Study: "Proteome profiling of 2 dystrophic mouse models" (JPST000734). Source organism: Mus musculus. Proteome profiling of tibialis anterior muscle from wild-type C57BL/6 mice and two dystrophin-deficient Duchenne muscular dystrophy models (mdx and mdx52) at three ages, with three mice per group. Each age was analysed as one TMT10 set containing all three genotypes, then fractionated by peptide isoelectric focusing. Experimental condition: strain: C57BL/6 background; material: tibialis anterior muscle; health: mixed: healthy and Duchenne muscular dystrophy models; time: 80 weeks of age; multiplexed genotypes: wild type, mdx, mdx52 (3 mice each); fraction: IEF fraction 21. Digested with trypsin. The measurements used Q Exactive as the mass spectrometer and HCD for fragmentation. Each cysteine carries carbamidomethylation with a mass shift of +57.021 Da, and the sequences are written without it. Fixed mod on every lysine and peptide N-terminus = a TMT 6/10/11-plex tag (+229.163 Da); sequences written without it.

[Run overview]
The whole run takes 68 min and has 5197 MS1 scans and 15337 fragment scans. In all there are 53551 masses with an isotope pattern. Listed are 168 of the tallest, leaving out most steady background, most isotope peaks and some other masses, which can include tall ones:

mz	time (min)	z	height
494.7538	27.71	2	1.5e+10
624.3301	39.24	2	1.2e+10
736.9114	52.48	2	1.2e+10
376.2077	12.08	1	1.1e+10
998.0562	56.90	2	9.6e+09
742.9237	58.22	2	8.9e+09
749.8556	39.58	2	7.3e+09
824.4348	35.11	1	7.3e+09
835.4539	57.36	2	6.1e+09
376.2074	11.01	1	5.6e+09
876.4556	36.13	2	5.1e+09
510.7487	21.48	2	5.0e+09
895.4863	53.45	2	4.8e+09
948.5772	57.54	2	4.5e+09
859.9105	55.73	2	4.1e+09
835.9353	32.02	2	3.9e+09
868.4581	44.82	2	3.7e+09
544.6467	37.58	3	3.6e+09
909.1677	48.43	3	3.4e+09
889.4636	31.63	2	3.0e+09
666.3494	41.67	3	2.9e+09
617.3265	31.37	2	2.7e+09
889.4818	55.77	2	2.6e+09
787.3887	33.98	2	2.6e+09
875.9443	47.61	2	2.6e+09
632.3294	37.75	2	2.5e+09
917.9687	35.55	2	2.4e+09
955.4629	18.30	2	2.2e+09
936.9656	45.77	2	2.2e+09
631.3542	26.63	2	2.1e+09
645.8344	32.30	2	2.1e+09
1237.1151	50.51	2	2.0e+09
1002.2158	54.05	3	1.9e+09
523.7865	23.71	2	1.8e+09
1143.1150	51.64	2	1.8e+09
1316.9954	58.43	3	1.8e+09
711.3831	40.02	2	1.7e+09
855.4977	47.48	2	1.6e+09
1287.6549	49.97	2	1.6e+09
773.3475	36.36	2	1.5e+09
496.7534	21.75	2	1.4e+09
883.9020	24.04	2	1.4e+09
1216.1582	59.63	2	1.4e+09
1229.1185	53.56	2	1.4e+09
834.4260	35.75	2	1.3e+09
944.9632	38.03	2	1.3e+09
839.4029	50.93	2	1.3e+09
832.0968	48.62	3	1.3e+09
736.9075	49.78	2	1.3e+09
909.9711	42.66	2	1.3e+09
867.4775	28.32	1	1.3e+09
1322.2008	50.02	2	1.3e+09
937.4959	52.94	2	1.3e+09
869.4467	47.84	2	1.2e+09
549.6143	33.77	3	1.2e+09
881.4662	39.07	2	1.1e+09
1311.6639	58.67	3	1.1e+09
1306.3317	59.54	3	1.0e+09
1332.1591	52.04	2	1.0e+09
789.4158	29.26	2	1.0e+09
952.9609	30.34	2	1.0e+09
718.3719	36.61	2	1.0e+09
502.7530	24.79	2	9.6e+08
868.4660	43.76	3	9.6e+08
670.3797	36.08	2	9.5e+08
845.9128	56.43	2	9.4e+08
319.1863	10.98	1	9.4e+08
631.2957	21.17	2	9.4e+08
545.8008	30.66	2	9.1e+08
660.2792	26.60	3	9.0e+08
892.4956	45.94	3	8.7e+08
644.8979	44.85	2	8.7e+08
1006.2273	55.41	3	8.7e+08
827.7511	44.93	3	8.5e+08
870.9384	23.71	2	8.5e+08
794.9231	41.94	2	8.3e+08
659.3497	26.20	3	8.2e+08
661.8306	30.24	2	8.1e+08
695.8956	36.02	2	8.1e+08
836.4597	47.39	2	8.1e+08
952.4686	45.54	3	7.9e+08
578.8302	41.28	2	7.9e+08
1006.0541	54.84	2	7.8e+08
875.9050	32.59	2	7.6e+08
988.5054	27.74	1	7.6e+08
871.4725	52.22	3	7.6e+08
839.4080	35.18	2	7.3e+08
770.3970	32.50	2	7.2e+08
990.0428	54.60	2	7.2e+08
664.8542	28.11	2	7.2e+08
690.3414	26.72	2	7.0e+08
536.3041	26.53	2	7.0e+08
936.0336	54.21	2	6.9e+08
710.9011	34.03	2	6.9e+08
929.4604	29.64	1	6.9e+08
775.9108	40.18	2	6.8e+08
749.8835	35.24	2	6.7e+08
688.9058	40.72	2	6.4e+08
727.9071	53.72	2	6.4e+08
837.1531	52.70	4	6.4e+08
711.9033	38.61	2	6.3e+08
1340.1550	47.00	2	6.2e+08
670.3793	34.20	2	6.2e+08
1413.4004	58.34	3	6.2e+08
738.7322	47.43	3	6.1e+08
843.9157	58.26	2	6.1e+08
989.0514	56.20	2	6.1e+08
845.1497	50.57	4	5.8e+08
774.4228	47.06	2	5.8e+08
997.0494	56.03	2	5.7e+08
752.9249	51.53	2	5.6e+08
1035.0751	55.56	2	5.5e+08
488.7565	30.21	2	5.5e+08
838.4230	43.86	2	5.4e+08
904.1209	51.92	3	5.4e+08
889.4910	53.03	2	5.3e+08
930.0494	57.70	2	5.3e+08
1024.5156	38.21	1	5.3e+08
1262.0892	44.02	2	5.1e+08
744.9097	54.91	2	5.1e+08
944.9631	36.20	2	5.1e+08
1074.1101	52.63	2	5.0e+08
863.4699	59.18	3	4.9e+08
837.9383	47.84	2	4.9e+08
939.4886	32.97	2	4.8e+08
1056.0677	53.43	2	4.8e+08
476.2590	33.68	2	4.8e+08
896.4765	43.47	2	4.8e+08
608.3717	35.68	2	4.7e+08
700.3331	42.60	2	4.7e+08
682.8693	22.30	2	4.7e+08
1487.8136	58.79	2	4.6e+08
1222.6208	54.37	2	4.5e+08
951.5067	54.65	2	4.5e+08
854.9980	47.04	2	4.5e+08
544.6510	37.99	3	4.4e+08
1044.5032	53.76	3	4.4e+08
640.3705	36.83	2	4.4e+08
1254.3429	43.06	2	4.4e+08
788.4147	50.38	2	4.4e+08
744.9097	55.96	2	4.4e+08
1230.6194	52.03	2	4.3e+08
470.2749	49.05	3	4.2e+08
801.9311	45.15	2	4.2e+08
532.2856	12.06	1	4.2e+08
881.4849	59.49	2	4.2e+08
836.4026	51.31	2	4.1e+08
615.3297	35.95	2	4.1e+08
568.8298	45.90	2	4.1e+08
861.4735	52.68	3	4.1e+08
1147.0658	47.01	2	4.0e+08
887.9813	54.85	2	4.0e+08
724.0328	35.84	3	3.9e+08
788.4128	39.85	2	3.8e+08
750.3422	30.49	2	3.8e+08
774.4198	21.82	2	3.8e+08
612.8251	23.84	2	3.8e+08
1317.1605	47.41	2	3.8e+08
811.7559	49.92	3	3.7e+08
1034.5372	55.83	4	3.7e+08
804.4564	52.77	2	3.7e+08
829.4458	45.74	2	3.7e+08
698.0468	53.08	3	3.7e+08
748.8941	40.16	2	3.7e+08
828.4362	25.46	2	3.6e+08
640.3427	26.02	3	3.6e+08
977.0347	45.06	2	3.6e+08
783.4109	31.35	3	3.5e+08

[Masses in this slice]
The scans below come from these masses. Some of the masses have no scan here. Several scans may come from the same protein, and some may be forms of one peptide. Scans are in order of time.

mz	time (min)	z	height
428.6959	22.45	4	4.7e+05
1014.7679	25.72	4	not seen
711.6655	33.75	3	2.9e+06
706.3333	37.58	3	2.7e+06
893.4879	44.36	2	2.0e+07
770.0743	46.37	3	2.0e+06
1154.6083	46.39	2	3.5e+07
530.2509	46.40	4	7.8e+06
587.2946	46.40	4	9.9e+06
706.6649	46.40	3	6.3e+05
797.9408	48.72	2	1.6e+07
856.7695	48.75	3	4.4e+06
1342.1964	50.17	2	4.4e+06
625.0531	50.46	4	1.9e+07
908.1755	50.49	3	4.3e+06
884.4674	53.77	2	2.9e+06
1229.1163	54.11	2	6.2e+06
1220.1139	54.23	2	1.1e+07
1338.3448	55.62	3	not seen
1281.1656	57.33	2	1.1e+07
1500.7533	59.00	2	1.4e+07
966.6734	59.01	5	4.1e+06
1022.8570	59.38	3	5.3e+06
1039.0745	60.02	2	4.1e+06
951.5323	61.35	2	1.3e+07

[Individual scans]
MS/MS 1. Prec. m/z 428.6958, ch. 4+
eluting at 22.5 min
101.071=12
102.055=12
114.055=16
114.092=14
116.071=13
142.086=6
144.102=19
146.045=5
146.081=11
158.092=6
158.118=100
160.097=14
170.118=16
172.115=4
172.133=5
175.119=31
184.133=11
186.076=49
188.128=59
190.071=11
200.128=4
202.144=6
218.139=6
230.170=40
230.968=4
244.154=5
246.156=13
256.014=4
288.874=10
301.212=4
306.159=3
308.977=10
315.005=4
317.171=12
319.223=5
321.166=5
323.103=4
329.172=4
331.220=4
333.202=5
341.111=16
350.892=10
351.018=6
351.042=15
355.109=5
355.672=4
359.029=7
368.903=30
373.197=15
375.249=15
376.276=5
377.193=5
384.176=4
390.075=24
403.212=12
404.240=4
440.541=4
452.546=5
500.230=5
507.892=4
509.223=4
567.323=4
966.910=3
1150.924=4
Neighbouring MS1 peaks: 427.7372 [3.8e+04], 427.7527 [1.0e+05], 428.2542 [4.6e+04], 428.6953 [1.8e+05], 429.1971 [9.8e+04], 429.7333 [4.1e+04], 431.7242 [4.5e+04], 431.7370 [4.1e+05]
Identified fragments: no ion series assigned
Sequence: no reliable match

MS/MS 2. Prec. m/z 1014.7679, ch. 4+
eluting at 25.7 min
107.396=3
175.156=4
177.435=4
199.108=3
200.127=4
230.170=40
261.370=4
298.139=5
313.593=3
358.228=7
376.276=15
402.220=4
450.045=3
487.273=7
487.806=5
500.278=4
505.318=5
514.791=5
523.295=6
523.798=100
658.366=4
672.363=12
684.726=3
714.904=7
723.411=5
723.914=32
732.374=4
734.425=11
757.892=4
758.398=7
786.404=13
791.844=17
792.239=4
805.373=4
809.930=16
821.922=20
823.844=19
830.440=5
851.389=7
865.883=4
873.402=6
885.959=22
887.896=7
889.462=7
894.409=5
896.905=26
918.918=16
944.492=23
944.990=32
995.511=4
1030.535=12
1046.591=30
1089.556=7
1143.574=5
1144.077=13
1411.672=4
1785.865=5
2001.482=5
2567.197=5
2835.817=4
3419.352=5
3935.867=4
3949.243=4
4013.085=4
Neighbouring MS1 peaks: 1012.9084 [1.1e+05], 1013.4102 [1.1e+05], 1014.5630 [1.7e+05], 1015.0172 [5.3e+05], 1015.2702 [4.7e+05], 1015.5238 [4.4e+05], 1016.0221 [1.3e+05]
Identified fragments: 376.276 y1 +K, 505.318 y2 +E, 734.425 y4 +TQ, 1089.556 y7 +PEE, 723.914 y8++ +K, 809.930 y10++ +GD, 944.492 y13++ +PGD, 1030.535 y15++ +AT, 1143.574 y17++ +PE, 358.228 b1 +Q, 487.273 b2 +E, 1046.591 b5 +SKD, 523.798 b5++, 672.363 b8++ +PAE, 757.892 b10++ +GN, 786.404 b11++ +G, 821.922 b12++ +A, 885.959 b13++ +Q, 714.904 y8-H2O++, 514.791 b5-H2O++, 199.108 TP internal, 298.139 PAE internal, 230.170 tag ion, 758.398 b10++ isotope, 944.990 y13++ isotope
Sequence: QESKDPAEGNGAQPEATPGDGDKPEETQEK
Estimated confidence: 0.99
Source protein: Neutral alpha-glucosidase AB (Ganab, Q8BHN3)

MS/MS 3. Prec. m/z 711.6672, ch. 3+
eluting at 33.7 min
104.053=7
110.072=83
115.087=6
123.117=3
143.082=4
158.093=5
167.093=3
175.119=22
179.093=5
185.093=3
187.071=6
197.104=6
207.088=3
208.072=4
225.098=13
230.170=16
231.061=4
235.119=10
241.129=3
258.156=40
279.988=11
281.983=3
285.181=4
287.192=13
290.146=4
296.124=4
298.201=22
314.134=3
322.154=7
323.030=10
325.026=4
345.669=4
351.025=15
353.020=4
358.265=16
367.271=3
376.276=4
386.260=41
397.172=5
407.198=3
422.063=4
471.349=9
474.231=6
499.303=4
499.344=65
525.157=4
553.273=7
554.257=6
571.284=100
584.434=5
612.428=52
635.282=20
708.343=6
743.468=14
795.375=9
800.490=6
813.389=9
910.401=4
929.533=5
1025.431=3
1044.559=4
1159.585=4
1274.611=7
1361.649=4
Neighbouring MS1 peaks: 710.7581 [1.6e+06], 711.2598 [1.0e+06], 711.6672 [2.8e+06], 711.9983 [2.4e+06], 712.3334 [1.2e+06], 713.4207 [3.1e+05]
Identified fragments: 175.119 y1 +R, 322.154 y2 +M[Oxidation], 635.282 y5 +PSE, 287.192 b1 +G, 386.260 b2 +V, 499.344 b3 +I, 612.428 b4 +I, 743.468 b5 +M, 800.490 b6 +G, 929.533 b7 +E, 1044.559 b8 +D, 1159.585 b9 +D, 1274.611 b10 +D, 1361.649 b11 +S, 158.093 y1-NH3, 258.156 y2-CH4SO, 474.231 y4-CH4SO, 571.284 y5-CH4SO, 708.343 y6-CH4SO, 795.375 y7-CH4SO, 910.401 y8-CH4SO, 1025.431 y9-CH4SO, 358.265 a2, 471.349 a3, 584.434 a4, 185.093 PS internal, 187.071 GE internal, 197.104 SH-CO internal, 207.088 SH-H2O internal, 225.098 SH internal, 231.061 DD internal, 235.119 HP internal, 296.124 PSE-H2O internal, 314.134 PSE internal, 104.053 immonium M, 110.072 immonium H, 230.170 tag ion
Sequence: GVIIMGEDDDSHPSEM[Oxidation]R
Estimated confidence: 0.99
Source protein: PITH domain-containing protein 1 (Pithd1, Q8BWR2)

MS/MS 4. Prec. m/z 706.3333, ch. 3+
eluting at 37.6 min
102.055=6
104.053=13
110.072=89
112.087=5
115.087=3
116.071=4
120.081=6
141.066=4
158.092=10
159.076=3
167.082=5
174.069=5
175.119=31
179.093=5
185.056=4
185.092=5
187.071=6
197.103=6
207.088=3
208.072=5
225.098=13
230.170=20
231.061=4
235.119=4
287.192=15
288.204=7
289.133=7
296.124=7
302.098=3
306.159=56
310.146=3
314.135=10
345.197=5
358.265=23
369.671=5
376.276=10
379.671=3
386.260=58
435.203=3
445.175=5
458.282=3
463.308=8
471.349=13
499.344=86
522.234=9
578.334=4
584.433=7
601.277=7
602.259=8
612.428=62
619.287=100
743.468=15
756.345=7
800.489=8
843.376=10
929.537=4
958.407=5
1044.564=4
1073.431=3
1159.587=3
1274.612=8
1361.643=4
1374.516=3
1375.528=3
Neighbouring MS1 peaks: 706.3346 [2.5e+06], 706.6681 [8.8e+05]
Against scan 3, this peptide measures about 16.00 Da lighter. Shared peaks include that scan's b5, b6, b7, b8, b9, b10, b11 and y1. Shifted by that mass: scan 3's y2 to 306.159, y5 to 619.287.
Identified fragments: 175.119 y1 +R, 306.159 y2 +M, 435.203 y3 +E, 522.234 y4 +S, 619.287 y5 +P, 310.146 y5++, 756.345 y6 +H, 843.376 y7 +S, 958.407 y8 +D, 1073.431 y9 +D, 1374.516 y12 +GED, 287.192 b1 +G, 386.260 b2 +V, 499.344 b3 +I, 612.428 b4 +I, 743.468 b5 +M, 800.489 b6 +G, 929.537 b7 +E, 1044.564 b8 +D, 1159.587 b9 +D, 1274.612 b10 +D, 1361.643 b11 +S, 158.092 y1-NH3, 289.133 y2-NH3, 601.277 y5-H2O, 602.259 y5-NH3, 369.671 y6-H2O++, 358.265 a2, 471.349 a3, 584.433 a4, 159.076 GE-CO internal, 167.082 PS-H2O internal, 185.092 PS internal, 187.071 GE internal, 197.103 SH-CO internal, 207.088 SH-H2O internal, 225.098 SH internal, 231.061 DD internal, 235.119 HP internal, 296.124 PSE-H2O internal, 302.098 GED internal, 314.135 PSE internal, 445.175 PSEM internal, 102.055 immonium E, 104.053 immonium M, 110.072 immonium H, 112.087 immonium R-NH3, 230.170 tag ion, 1375.528 y12 isotope
Sequence: GVIIMGEDDDSHPSEMR
Estimated confidence: 0.99
Source protein: PITH domain-containing protein 1 (Pithd1, Q8BWR2)

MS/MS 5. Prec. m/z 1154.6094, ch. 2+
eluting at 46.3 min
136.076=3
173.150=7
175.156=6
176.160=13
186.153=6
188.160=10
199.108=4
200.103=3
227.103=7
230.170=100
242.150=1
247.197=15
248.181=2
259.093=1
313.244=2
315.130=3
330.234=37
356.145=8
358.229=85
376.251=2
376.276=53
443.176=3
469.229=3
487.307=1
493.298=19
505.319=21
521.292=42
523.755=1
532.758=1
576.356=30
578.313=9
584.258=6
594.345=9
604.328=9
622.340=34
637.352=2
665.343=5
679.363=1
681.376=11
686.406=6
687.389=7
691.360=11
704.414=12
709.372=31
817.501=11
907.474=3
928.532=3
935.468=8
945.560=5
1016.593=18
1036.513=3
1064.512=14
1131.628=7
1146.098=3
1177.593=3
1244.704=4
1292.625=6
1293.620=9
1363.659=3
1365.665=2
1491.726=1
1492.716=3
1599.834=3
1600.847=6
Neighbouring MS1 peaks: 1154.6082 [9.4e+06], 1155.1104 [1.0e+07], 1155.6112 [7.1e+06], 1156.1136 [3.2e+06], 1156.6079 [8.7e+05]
Identified fragments: 376.276 y1 +K, 505.319 y2 +E, 576.356 y3 +A, 704.414 y4 +Q, 817.501 y5 +L, 945.560 y6 +Q, 1016.593 y7 +A, 1131.628 y8 +D, 1244.704 y9 +I, 1599.834 y12 +PEE, 358.229 b1 +Q, 521.292 b2 +Y, 622.340 b3 +T, 709.372 b4 +S, 935.468 b6 +PE, 1064.512 b7 +E, 1177.593 b8 +I, 1292.625 b9 +D, 1363.659 b10 +A, 1491.726 b11 +Q, 487.307 y2-H2O, 686.406 y4-H2O, 928.532 y6-NH3, 604.328 b3-H2O, 691.360 b4-H2O, 330.234 a1, 493.298 a2, 594.345 a3, 681.376 a4, 907.474 a6, 1036.513 a7, 1146.098 precursor-NH3++, 199.108 PE-CO internal, 200.103 AQ internal, 227.103 PE internal, 242.150 QL internal, 259.093 EE internal, 315.130 DAQ internal, 356.145 PEE internal, 443.176 SPEE internal, 469.229 PEEI internal, 584.258 PEEID internal, 136.076 immonium Y, 230.170 tag ion, 1293.620 b9 isotope, 1600.847 y12 isotope
Sequence: QYTSPEEIDAQLQAEK
Estimated confidence: 0.99
Source protein: 28 kDa heat- and acid-stable phosphoprotein (Pdap1, Q3UHX2)

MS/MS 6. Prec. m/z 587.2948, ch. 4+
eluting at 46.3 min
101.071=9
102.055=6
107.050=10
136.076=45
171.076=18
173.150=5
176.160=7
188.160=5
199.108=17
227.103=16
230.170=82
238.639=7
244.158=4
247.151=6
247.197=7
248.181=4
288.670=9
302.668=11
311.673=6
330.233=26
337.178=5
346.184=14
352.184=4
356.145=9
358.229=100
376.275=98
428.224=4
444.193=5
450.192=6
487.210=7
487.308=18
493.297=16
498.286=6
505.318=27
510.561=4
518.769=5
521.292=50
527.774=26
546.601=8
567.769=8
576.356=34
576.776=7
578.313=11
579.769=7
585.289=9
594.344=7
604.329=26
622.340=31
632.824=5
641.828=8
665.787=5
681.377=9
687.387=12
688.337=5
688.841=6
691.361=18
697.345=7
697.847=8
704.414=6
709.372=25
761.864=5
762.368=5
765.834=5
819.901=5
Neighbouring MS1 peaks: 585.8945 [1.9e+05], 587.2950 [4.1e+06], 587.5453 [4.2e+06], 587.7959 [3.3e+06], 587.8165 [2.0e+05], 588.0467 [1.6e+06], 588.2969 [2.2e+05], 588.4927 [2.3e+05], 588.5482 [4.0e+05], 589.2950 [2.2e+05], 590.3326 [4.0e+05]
Identified fragments: no ion series assigned
Sequence: unidentified

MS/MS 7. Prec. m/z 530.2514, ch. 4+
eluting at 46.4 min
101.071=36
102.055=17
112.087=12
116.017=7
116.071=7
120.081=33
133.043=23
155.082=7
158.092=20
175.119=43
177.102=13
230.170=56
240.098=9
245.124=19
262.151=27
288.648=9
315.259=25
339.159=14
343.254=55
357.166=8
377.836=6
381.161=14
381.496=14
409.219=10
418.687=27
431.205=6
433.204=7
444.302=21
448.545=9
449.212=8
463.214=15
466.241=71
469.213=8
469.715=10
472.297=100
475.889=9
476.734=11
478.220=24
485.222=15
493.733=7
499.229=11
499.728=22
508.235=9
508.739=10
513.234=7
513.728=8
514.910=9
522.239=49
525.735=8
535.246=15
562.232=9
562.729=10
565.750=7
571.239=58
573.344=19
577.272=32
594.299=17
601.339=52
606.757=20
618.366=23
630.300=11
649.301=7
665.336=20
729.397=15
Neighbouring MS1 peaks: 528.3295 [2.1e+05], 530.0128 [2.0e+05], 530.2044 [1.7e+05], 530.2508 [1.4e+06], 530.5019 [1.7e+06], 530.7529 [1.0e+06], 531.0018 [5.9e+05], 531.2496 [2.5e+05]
Identified fragments: 175.119 y1 +R, 262.151 y2 +S, 409.219 y3 +F, 466.241 y4 +G, 594.299 y5 +Q, 665.336 y6 +A, 565.750 y10++, 343.254 b1 +L, 472.297 b2 +E, 601.339 b3 +E, 729.397 b4 +Q, 158.092 y1-NH3, 245.124 y2-NH3, 449.212 y4-NH3, 577.272 y5-NH3, 288.648 y5-H2O++, 315.259 a1, 444.302 a2, 573.344 a3, 101.071 immonium Q, 102.055 immonium E, 112.087 immonium R-NH3, 120.081 immonium F, 133.043 immonium C(cam), 230.170 tag ion
Sequence: LEEQCVDALQAQGFSR with a potassium ion in place of a proton (+37.956 Da) (unlocalised)
Estimated confidence: 0.90
Source protein: 5-oxoprolinase (Oplah, Q8K010)

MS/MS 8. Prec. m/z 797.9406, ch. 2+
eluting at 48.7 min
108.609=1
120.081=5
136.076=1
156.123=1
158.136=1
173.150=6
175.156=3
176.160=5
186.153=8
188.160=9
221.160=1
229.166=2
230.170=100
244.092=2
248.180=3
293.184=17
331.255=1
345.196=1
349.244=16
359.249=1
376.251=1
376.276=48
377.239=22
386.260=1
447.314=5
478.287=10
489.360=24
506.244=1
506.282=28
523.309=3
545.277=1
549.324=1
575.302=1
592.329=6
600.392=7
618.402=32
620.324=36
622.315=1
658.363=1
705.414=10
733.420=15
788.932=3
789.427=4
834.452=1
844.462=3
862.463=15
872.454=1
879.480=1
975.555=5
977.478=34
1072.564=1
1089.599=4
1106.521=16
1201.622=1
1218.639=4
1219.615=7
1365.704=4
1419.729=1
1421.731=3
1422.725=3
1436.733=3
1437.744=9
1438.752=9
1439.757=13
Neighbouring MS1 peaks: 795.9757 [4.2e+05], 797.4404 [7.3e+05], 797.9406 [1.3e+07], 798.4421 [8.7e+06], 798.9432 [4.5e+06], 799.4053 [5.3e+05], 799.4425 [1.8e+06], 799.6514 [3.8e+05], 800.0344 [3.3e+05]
Identified fragments: 376.276 y1 +K, 489.360 y2 +I, 618.402 y3 +E, 975.555 y6 +IED, 1089.599 y7 +N, 1218.639 y8 +E, 377.239 b1 +F, 506.282 b2 +E, 620.324 b3 +N, 977.478 b6 +IED, 1106.521 b7 +E, 1219.615 b8 +I, 359.249 y1-NH3, 600.392 y3-H2O, 844.462 y5-H2O, 1072.564 y7-NH3, 1201.622 y8-NH3, 349.244 a1, 478.287 a2, 592.329 a3, 788.932 precursor-H2O++, 789.427 precursor-NH3++, 244.092 EN internal, 120.081 immonium F, 230.170 tag ion
Sequence: FENIEDEIK
Estimated confidence: 0.99
Source protein: Calsequestrin-1 (Casq1, O09165)

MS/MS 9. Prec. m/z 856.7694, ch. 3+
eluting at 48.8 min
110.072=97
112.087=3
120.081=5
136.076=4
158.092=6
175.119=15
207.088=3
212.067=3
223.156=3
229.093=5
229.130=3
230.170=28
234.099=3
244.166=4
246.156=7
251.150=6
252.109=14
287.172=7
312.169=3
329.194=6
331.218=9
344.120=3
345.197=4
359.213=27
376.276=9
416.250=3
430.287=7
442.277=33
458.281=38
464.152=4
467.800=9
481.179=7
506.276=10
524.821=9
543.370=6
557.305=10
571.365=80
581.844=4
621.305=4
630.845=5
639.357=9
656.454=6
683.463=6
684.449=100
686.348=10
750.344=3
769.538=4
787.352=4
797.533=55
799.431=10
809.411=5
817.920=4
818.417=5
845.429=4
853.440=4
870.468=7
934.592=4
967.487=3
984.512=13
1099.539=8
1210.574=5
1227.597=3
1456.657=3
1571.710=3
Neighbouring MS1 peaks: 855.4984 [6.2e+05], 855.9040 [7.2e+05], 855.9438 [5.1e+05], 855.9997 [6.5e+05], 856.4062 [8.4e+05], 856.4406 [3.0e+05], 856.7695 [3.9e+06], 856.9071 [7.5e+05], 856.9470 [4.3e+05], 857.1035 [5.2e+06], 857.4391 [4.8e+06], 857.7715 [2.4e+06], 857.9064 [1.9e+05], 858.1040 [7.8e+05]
Identified fragments: 175.119 y1 +R, 246.156 y2 +A, 506.276 y4 +LM[Oxidation], 621.305 y5 +D, 750.344 y6 +E, 359.213 b1 +E, 458.281 b2 +V, 571.365 b3 +L, 684.449 b4 +L, 797.533 b5 +L, 934.592 b6 +H, 467.800 b6++, 524.821 b7++ +N, 581.844 b8++ +N, 639.357 b9++ +D, 817.920 b12++ +QDN, 853.440 b13++ +A, 158.092 y1-NH3, 229.130 y2-NH3, 329.194 y3-CH4SO, 442.277 y4-CH4SO, 557.305 y5-CH4SO, 686.348 y6-CH4SO, 799.431 y7-CH4SO, 870.468 y8-CH4SO, 984.512 y9-CH4SO, 1099.539 y10-CH4SO, 1227.597 y11-CH4SO, 1456.657 y13-CH4SO, 630.845 b9-NH3++, 809.411 b12-NH3++, 331.218 a1, 430.287 a2, 543.370 a3, 656.454 a4, 769.538 a5, 223.156 LH-CO internal, 229.093 NN internal, 251.150 LH internal, 252.109 HN internal, 344.120 NND internal, 481.179 HNND internal, 110.072 immonium H, 112.087 immonium R-NH3, 230.170 tag ion, 818.417 b12++ isotope
Sequence: EVLLLHNNDQDNALEDLM[Oxidation]AR
Estimated confidence: 0.99
Source protein: Ubiquitin-associated protein 1 (Ubap1, Q8BH48)

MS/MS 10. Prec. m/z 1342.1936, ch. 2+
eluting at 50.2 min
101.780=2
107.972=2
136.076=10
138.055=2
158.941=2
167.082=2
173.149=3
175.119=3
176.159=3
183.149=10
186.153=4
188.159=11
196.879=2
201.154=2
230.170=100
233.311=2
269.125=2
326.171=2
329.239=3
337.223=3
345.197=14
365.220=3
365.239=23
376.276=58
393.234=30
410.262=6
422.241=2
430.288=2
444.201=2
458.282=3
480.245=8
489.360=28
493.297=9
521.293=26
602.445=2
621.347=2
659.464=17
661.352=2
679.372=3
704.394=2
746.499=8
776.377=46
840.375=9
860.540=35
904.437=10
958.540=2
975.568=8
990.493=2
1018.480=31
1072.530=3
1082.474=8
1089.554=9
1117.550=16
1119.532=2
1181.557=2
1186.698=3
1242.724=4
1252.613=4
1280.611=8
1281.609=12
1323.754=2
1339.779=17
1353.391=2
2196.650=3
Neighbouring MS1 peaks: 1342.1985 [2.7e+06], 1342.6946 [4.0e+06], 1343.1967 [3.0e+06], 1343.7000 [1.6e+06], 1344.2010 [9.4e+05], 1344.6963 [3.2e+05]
Identified fragments: 376.276 y1 +K, 489.360 y2 +L, 602.445 y3 +L, 659.464 y4 +G, 746.499 y5 +S, 860.540 y6 +N, 975.568 y7 +D, 1242.724 y10 +GPI, 1339.779 y11 +P, 393.234 b1 +Y, 521.293 b2 +Q, 840.375 b5 +M[Oxidation]GD, 1082.474 b7 +QN, 1181.557 b8 +V, 958.540 y7-NH3, 661.352 b4-CH4SO, 776.377 b5-CH4SO, 904.437 b6-CH4SO, 1018.480 b7-CH4SO, 1117.550 b8-CH4SO, 1280.611 b9-CH4SO, 365.239 a1, 493.297 a2, 326.171 PID internal, 365.220 PGPI internal, 480.245 PGPID internal, 136.076 immonium Y, 230.170 tag ion, 1281.609 b9-CH4SO isotope
Sequence: YQM[Oxidation]GDQNVYPGPIDNSGLLK
Estimated confidence: 0.99
Source protein: Ubiquitin carboxyl-terminal hydrolase 15 (Usp15, Q8R5H1)

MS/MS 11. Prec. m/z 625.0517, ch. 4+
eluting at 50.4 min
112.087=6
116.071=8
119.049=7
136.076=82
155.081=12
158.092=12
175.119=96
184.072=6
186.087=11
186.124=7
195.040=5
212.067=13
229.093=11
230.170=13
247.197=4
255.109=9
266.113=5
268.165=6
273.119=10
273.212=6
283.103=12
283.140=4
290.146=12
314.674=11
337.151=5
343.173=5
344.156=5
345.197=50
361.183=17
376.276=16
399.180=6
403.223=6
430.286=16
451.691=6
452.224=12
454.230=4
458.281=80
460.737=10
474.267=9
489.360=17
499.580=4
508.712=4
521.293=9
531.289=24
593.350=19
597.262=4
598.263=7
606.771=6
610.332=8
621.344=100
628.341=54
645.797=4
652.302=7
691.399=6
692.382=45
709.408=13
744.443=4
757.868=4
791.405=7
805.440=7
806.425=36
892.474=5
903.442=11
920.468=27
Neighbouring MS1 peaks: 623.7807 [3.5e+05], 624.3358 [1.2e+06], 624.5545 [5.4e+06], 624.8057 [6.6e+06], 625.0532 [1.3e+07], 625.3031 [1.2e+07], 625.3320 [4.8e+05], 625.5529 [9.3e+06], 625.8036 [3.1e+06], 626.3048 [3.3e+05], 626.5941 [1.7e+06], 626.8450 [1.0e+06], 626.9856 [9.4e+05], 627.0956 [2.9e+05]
Identified fragments: no ion series assigned
Sequence: not identified

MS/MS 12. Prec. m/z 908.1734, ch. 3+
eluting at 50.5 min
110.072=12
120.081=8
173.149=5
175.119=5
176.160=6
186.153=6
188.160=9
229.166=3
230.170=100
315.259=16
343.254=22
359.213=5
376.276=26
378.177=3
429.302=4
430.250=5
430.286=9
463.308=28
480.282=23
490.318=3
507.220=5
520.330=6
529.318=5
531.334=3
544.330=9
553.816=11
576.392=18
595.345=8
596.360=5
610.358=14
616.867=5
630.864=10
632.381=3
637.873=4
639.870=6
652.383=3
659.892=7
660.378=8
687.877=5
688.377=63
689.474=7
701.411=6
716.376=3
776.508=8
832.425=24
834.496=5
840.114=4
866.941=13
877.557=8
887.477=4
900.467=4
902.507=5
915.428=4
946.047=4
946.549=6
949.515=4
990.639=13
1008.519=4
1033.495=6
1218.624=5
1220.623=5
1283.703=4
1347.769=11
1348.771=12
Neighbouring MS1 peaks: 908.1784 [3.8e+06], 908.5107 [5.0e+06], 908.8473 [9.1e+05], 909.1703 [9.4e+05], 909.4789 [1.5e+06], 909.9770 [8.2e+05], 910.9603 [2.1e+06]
Identified fragments: 376.276 y1 +K, 463.308 y2 +S, 576.392 y3 +L, 689.474 y4 +L, 776.508 y5 +S, 877.557 y6 +T, 990.639 y7 +L, 1347.769 y10 +NQD, 946.047 y13++ +KAN[Deamidated], 343.254 b1 +I, 430.286 b2 +S, 531.334 b3 +T, 660.378 b4 +E, 832.425 b6 +GD, 595.345 b7++ +K, 630.864 b8++ +A, 688.377 b9++ +N[Deamidated], 866.941 b12++ +NQD, 544.330 y8-H2O++, 1008.519 b15-H2O++, 315.259 a1, 632.381 a4, 902.507 precursor-NH3+++, 429.302 KA internal, 230.170 tag ion, 946.549 y13++ isotope, 1348.771 y10 isotope
Sequence: ISTEGDKAN[Deamidated]NQDLTSLLSK
Estimated confidence: 0.95
Source protein: Protein phosphatase 1 regulatory subunit 3A (Ppp1r3a, Q99MR9)

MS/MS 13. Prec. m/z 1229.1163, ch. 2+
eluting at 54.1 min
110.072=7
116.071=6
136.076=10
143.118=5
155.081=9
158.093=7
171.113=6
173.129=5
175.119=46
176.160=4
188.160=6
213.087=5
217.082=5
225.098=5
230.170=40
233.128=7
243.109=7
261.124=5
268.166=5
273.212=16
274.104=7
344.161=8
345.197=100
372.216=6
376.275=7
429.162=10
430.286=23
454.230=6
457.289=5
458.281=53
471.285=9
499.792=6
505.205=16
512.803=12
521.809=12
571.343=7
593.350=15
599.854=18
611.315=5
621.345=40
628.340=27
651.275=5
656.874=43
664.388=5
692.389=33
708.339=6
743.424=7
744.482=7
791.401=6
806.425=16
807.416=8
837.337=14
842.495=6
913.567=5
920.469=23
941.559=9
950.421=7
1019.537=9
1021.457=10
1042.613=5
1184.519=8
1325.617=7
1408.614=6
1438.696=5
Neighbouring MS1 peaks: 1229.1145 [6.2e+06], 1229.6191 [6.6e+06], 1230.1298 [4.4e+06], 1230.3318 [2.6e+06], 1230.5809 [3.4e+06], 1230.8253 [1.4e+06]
Identified fragments: 175.119 y1 +R, 628.340 y6, 791.401 y7 +Y, 1325.617 y13, 1438.696 y14 +L, 345.197 b1 +D, 458.281 b2 +L, 621.345 b3 +Y, 806.425 b5 +AN, 920.469 b6 +N, 1019.537 b7 +V, 158.093 y1-NH3, 344.161 y3-NH3, 611.315 y6-NH3, 430.286 a2, 593.350 a3, 143.118 GI-CO internal, 155.081 PG internal, 171.113 GI internal, 233.128 YP-CO internal, 261.124 YP internal, 268.166 PGI internal, 454.230 PGIAD internal, 136.076 immonium Y, 230.170 tag ion
Sequence: DLYANNVLSGGTTMYPGIADR
Estimated confidence: 0.99
Source protein: Actin, aortic smooth muscle (Acta2, P62737) (or a close relative)

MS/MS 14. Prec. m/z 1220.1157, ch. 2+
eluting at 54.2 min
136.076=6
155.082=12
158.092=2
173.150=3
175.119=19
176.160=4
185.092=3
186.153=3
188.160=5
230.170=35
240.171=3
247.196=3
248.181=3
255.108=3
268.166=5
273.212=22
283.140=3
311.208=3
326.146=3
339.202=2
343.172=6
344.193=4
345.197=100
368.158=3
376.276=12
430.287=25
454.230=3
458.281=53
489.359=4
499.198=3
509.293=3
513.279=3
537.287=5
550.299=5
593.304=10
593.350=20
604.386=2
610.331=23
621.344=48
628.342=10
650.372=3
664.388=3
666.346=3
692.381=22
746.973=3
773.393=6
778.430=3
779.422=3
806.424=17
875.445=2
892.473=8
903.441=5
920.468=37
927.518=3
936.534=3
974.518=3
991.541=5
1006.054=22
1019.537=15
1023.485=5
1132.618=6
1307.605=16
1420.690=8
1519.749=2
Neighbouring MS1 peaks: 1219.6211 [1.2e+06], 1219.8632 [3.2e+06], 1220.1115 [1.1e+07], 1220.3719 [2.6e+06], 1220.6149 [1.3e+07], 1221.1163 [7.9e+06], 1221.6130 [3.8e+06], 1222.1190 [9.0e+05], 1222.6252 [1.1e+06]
Identified fragments: no ion series assigned
Sequence: unassigned

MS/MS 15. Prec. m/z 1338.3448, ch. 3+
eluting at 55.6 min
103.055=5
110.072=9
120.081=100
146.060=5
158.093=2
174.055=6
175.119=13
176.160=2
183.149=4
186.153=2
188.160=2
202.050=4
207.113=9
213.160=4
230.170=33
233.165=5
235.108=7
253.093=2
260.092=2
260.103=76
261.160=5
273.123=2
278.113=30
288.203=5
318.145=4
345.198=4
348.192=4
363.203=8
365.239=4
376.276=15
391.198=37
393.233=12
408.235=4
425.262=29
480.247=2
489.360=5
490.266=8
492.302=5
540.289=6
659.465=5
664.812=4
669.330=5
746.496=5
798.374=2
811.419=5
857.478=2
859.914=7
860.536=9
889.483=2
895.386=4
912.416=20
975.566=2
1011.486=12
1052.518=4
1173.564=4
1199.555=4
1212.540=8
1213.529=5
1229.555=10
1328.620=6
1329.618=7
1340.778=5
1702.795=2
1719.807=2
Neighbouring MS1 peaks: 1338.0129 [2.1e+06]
Identified fragments: 376.276 y1 +K, 489.360 y2 +L, 659.465 y4 +GL, 746.496 y5 +S, 860.536 y6 +N, 975.566 y7 +D, 393.233 b1 +Y, 492.302 b2 +V, 811.419 b5 +GFD, 1199.555 b8 +SWD, 365.239 a1, 318.145 YPG internal, 480.247 PGPID internal, 120.081 immonium F, 230.170 tag ion
Sequence: YVGFDSWDKYQM[Oxidation]GDQN[Deamidated]VYPGPIDNSGLLK via the M+2 peak
Estimated confidence: 0.45
Next best: YVGFDSWDKYQMGDQNVYP[Oxidation]GPIDNSGLLK via the M+3 peak [0.10]; YVGFDSWDKYQM[Oxidation]GDQ[Deamidated]NVYPGPIDNSGLLK via the M+2 peak [0.10]; YVGFDSWDKYQ[Deamidated]M[Oxidation]GDQNVYPGPIDNSGLLK via the M+2 peak [0.10]
Source protein: Ubiquitin carboxyl-terminal hydrolase 15 (Usp15, Q8R5H1), if the peptide is right

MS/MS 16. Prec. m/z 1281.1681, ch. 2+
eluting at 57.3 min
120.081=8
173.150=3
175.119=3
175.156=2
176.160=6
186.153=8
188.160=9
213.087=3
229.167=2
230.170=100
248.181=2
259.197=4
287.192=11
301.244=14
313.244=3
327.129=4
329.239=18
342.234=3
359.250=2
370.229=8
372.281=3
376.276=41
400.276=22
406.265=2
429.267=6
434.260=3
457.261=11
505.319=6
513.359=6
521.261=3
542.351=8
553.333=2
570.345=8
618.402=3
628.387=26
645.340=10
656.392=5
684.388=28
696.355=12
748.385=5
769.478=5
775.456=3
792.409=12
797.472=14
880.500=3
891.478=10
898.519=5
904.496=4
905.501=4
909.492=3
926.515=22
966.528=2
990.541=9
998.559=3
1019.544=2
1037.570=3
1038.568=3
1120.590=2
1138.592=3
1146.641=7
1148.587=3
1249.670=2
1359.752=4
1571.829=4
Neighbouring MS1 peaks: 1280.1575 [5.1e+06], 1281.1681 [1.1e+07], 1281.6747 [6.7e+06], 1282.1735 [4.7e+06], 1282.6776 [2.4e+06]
Identified fragments: 376.276 y1 +K, 645.340 y4 +GN[Ammonia-loss]D, 792.409 y5 +F, 891.478 y6 +V, 990.541 y7 +V, 1146.641 y9 +GV, 1359.752 y11 +NV, 1571.829 y13 +PD, 287.192 b1 +G, 521.261 b3 +M[Oxidation]S, 748.385 b5 +LN, 359.250 y1-NH3, 370.229 b2-CH4SO, 457.261 b3-CH4SO, 570.345 b4-CH4SO, 684.388 b5-CH4SO, 797.472 b6-CH4SO, 926.515 b7-CH4SO, 1138.592 b9-CH4SO, 259.197 a1, 327.129 PDN internal, 120.081 immonium F, 230.170 tag ion
Sequence: GM[Oxidation]SLNLEPDNVGVVVFGN[Ammonia-loss]DK
Estimated confidence: 0.70
Source protein: ATP synthase F(1) complex subunit alpha, mitochondrial (Atp5f1a, Q03265), if the peptide is right

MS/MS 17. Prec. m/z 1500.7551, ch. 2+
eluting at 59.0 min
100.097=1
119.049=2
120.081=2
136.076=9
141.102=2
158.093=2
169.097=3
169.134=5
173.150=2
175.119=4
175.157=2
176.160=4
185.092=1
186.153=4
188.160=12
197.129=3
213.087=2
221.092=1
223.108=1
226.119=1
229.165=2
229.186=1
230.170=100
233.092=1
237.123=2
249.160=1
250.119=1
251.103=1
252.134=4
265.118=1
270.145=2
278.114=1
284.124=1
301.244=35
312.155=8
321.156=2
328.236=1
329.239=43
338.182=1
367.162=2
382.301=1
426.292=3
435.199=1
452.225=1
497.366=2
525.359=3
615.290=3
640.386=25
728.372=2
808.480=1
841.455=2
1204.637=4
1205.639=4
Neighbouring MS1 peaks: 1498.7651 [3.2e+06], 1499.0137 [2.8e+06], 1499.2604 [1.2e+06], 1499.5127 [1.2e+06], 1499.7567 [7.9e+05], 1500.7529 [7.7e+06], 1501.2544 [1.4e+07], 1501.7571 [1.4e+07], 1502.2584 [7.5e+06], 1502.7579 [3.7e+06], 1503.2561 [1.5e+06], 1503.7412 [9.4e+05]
Identified fragments: 175.119 y1 +R, 338.182 y2 +Y, 452.225 y3 +N, 615.290 y4 +Y, 728.372 y5 +L, 841.455 y6 +I, 1204.637 y9 +SYI, 329.239 b1 +V, 426.292 b2 +P, 525.359 b3 +V, 640.386 b4 +D, 808.480 b6 +PA, 158.093 y1-NH3, 321.156 y2-NH3, 435.199 y3-NH3, 301.244 a1, 497.366 a3, 141.102 PA-CO internal, 169.097 PA internal, 169.134 PV-CO internal, 185.092 DP-CO internal, 197.129 PV internal, 213.087 DP internal, 221.092 YG internal, 223.108 SY-CO internal, 233.092 SY-H2O internal, 237.123 TY-CO internal, 250.119 YN-CO internal, 251.103 SY internal, 252.134 PAT-H2O internal, 265.118 TY internal, 270.145 PAT internal, 278.114 YN internal, 284.124 DPA internal, 312.155 PVD internal, 120.081 immonium F, 136.076 immonium Y, 230.170 tag ion, 1205.639 y9 isotope
Sequence: VPVDPATYGQFYGGDSYIILYNYR
Estimated confidence: 0.99
Source protein: Gelsolin (Gsn, P13020)

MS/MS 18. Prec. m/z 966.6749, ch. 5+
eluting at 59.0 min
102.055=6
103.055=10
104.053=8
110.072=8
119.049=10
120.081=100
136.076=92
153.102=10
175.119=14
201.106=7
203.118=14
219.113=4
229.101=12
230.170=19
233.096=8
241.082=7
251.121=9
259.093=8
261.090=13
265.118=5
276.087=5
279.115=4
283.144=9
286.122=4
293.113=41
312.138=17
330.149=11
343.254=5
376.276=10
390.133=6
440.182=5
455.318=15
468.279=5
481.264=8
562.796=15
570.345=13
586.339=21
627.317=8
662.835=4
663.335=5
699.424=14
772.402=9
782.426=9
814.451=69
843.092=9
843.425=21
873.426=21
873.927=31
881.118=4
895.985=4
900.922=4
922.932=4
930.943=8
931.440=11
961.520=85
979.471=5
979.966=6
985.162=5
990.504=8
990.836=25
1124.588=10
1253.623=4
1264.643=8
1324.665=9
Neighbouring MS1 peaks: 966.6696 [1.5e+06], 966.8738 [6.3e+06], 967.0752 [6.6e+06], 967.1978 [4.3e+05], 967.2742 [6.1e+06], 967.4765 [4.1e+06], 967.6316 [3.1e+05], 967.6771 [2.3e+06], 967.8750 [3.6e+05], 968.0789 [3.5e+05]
Identified fragments: 175.119 y1 +R, 468.279 y3 +HR, 873.426 y14++, 930.943 y15++ +N[Deamidated], 979.471 y16++ +P, 772.402 y17+++ +K, 843.092 y19+++ +PD, 990.504 y23+++, 343.254 b1 +L, 586.339 b3 +NE, 699.424 b4 +I, 814.451 b5 +D, 961.520 b6 +F, 1124.588 b7 +Y, 1253.623 b8 +E, 1324.665 b9 +A, 201.106 PM-CO internal, 219.113 AF internal, 229.101 PM internal, 233.096 MT internal, 241.082 EE-H2O internal, 251.121 FM-CO internal, 259.093 EE internal, 261.090 ME internal, 265.118 YE-CO internal, 279.115 FM internal, 293.113 YE internal, 312.138 PMT-H2O internal, 330.149 PMT internal, 390.133 MEE internal, 440.182 FYE internal, 455.318 KP internal, 570.345 PDK internal, 782.426 PDKPN[Deamidated] internal, 102.055 immonium E, 104.053 immonium M, 110.072 immonium H, 120.081 immonium F, 136.076 immonium Y, 230.170 tag ion, 843.425 y19+++ isotope, 873.927 y14++ isotope, 931.440 y15++ isotope, 979.966 y16++ isotope, 990.836 y23+++ isotope
Sequence: LNEIDFYEAFMEEPMTIPDKPN[Deamidated]SEEEIVSFVEEHRR
Estimated confidence: 0.85
Source protein: Calsequestrin-1 (Casq1, O09165)

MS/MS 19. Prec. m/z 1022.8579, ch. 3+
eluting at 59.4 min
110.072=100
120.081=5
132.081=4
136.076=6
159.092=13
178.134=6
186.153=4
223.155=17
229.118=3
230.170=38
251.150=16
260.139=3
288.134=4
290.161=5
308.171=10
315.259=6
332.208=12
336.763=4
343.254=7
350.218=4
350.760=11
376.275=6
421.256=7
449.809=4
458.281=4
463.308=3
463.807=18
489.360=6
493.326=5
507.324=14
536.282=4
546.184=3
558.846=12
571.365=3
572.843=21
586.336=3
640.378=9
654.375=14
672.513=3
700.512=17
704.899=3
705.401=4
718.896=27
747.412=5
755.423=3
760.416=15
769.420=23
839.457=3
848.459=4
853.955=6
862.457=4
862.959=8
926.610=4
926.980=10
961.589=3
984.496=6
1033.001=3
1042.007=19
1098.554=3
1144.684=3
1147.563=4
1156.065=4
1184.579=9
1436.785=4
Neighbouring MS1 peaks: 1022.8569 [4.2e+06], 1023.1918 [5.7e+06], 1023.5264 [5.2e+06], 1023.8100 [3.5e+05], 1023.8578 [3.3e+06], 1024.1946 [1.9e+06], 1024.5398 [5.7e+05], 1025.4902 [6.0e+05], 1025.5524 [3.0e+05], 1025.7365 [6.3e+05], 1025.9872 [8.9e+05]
Identified fragments: 586.336 y5, 343.254 b1 +L, 700.512 b2 +K, 350.760 b2++, 926.610 b4 +PE, 463.807 b4++, 507.324 b5++ +S, 1144.684 b6 +M, 572.843 b6++, 654.375 b7++ +Y, 1436.785 b8 +E, 718.896 b8++, 769.420 b9++ +T, 862.457 b10++ +W, 926.980 b11++ +E, 984.496 b12++ +D, 1042.007 b13++ +D, 1098.554 b14++ +L, 1156.065 b15++ +D, 1184.579 b16++ +G, 760.416 b9-H2O++, 1033.001 b13-H2O++, 315.259 a1, 672.513 a2, 223.155 IH-CO internal, 229.118 DL internal, 251.150 IH internal, 260.139 TW-CO internal, 288.134 TW internal, 308.171 GIH internal, 350.218 HIV internal, 421.256 GIHI internal, 546.184 WEDD internal, 110.072 immonium H, 120.081 immonium F, 136.076 immonium Y, 159.092 immonium W, 230.170 tag ion, 862.959 b10++ isotope
Sequence: LKPESMYETWEDDLDGIHIVAF
Estimated confidence: 0.99
Source protein: Calsequestrin-1 (Casq1, O09165)

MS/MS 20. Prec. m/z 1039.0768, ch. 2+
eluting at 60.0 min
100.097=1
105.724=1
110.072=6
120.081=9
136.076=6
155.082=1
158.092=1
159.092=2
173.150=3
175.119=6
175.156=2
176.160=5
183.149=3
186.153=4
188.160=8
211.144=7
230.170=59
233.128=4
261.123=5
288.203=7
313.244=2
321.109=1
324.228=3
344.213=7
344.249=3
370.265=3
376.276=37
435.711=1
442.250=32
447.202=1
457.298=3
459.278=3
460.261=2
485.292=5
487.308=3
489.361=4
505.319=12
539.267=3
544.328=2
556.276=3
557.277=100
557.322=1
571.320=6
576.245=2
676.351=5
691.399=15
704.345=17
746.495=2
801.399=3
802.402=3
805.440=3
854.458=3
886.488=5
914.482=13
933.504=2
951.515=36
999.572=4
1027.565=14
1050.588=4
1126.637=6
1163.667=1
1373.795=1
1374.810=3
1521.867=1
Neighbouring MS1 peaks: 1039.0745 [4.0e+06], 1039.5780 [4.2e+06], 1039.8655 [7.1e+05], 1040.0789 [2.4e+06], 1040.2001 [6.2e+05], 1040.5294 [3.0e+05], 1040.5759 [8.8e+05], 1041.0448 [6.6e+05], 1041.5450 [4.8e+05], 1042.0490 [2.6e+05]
Identified fragments: 376.276 y1 +K, 505.319 y2 +E, 691.399 y3 +W, 854.458 y4 +Y, 951.515 y5 +P, 1050.588 y6 +V, 1163.667 y7 +L, 1373.795 y9 +PL, 442.250 b2 +PD, 557.277 b3 +D, 704.345 b4 +F, 801.399 b5 +P, 914.482 b6 +L, 1027.565 b7 +L, 1126.637 b8 +V, 487.308 y2-H2O, 933.504 y5-H2O, 539.267 b3-H2O, 676.351 a4, 886.488 a6, 999.572 a7, 183.149 PL-CO internal, 211.144 PL internal, 233.128 PY-CO internal, 261.123 PY internal, 324.228 PLL internal, 447.202 PYW internal, 576.245 PYWE internal, 120.081 immonium F, 136.076 immonium Y, 159.092 immonium W, 230.170 tag ion
Sequence: PDDFPLLVPYWEK
Estimated confidence: 0.99
Source protein: Calsequestrin-1 (Casq1, O09165)

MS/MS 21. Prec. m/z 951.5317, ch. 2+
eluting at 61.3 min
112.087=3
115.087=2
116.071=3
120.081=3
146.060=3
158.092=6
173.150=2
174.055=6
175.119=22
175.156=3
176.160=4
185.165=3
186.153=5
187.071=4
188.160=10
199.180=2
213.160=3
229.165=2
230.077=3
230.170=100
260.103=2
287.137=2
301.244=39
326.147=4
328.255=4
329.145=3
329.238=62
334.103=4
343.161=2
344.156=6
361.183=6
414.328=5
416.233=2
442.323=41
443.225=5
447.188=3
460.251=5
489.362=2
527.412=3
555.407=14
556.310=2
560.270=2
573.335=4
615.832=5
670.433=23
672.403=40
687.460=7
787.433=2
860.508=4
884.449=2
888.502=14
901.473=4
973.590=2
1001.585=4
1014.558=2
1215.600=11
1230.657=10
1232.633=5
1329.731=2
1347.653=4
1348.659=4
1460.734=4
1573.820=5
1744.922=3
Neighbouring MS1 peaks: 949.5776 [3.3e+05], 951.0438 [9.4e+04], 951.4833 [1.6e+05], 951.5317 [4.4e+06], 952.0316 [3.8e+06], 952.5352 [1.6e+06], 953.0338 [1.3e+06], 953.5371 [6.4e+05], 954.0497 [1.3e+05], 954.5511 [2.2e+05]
Identified fragments: 175.119 y1 +R, 361.183 y3 +GE, 460.251 y4 +V, 573.335 y5 +L, 672.403 y6 +V, 787.433 y7 +D, 901.473 y8 +N, 1014.558 y9 +I, 1232.633 y10 +W[Dioxidation], 1347.653 y11 +D, 1460.734 y12 +I, 1573.820 y13 +L, 329.238 b1 +V, 442.323 b2 +L, 555.407 b3 +I, 670.433 b4 +D, 888.502 b5 +W[Dioxidation], 1001.585 b6 +I, 1230.657 b8 +ND, 1329.731 b9 +V, 158.092 y1-NH3, 287.137 y2-NH3, 344.156 y3-NH3, 443.225 y4-NH3, 556.310 y5-NH3, 884.449 y8-NH3, 1215.600 y10-NH3, 301.244 a1, 414.328 a2, 527.412 a3, 860.508 a5, 973.590 a6, 185.165 VL-CO internal, 187.071 GE internal, 213.160 VL internal, 230.077 ND internal, 329.145 NDV internal, 334.103 DW[Dioxidation] internal, 343.161 IND internal, 447.188 IDW[Dioxidation] internal, 560.270 LIDW[Dioxidation] internal, 112.087 immonium R-NH3, 230.170 tag ion, 1348.659 y11 isotope
Sequence: VLIDW[Dioxidation]INDVLVGER
Estimated confidence: 0.90
Source protein: Alpha-parvin (Parva, Q9EPC1)

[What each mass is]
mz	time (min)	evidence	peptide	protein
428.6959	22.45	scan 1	unassigned	-
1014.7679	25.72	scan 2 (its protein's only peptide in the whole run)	QESKDPAEGNGAQPEATPGDGDKPEETQEK	Ganab (rests on one peptide)
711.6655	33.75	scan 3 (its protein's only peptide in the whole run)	GVIIMGEDDDSHPSEM[Oxidation]R	Pithd1 (rests on one peptide)
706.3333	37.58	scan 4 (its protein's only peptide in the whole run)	GVIIMGEDDDSHPSEMR	Pithd1 (rests on one peptide)
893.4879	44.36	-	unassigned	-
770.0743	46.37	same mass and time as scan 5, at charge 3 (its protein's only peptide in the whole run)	QYTSPEEIDAQLQAEK	Pdap1 (rests on one peptide)
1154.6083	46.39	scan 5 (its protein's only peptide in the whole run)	QYTSPEEIDAQLQAEK	Pdap1 (rests on one peptide)
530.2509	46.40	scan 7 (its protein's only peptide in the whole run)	LEEQCVDALQAQGFSR and a potassium ion in place of a proton (+37.956 Da), position not fixed by the fragments	Oplah (rests on one peptide)
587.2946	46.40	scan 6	unassigned	-
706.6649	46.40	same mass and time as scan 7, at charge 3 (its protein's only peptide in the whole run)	LEEQCVDALQAQGFSR, carrying a potassium ion in place of a proton (+37.956 Da) at an undetermined site	Oplah (rests on one peptide)
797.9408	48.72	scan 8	FENIEDEIK	Casq1
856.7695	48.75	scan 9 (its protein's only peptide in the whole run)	EVLLLHNNDQDNALEDLM[Oxidation]AR	Ubap1 (rests on one peptide)
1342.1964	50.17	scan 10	YQM[Oxidation]GDQNVYPGPIDNSGLLK	Usp15
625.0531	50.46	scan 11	unassigned	-
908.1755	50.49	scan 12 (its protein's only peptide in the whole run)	ISTEGDKAN[Deamidated]NQDLTSLLSK	Ppp1r3a (rests on one peptide)
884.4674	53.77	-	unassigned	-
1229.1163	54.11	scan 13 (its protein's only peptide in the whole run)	DLYANNVLSGGTTMYPGIADR	Acta2 (or a close relative) (rests on one peptide)
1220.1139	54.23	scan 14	unassigned	-
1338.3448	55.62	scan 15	YVGFDSWDKYQM[Oxidation]GDQN[Deamidated]VYPGPIDNSGLLK via the M+2 peak (only a guess)	Usp15, if the peptide is right
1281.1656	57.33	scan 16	GM[Oxidation]SLNLEPDNVGVVVFGN[Ammonia-loss]DK (uncertain)	Atp5f1a, if the peptide is right
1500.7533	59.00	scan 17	VPVDPATYGQFYGGDSYIILYNYR	Gsn
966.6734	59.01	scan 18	LNEIDFYEAFMEEPMTIPDKPN[Deamidated]SEEEIVSFVEEHRR	Casq1
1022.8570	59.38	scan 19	LKPESMYETWEDDLDGIHIVAF	Casq1
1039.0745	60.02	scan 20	PDDFPLLVPYWEK	Casq1
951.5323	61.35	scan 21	VLIDW[Dioxidation]INDVLVGER	Parva

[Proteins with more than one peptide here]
- Scans 8, 18, 19 and 20: 4 peptides of Calsequestrin-1 (Casq1, O09165). These scans cover residues 173-181, 226-261, 267-288 and 323-335 of its 405 residues.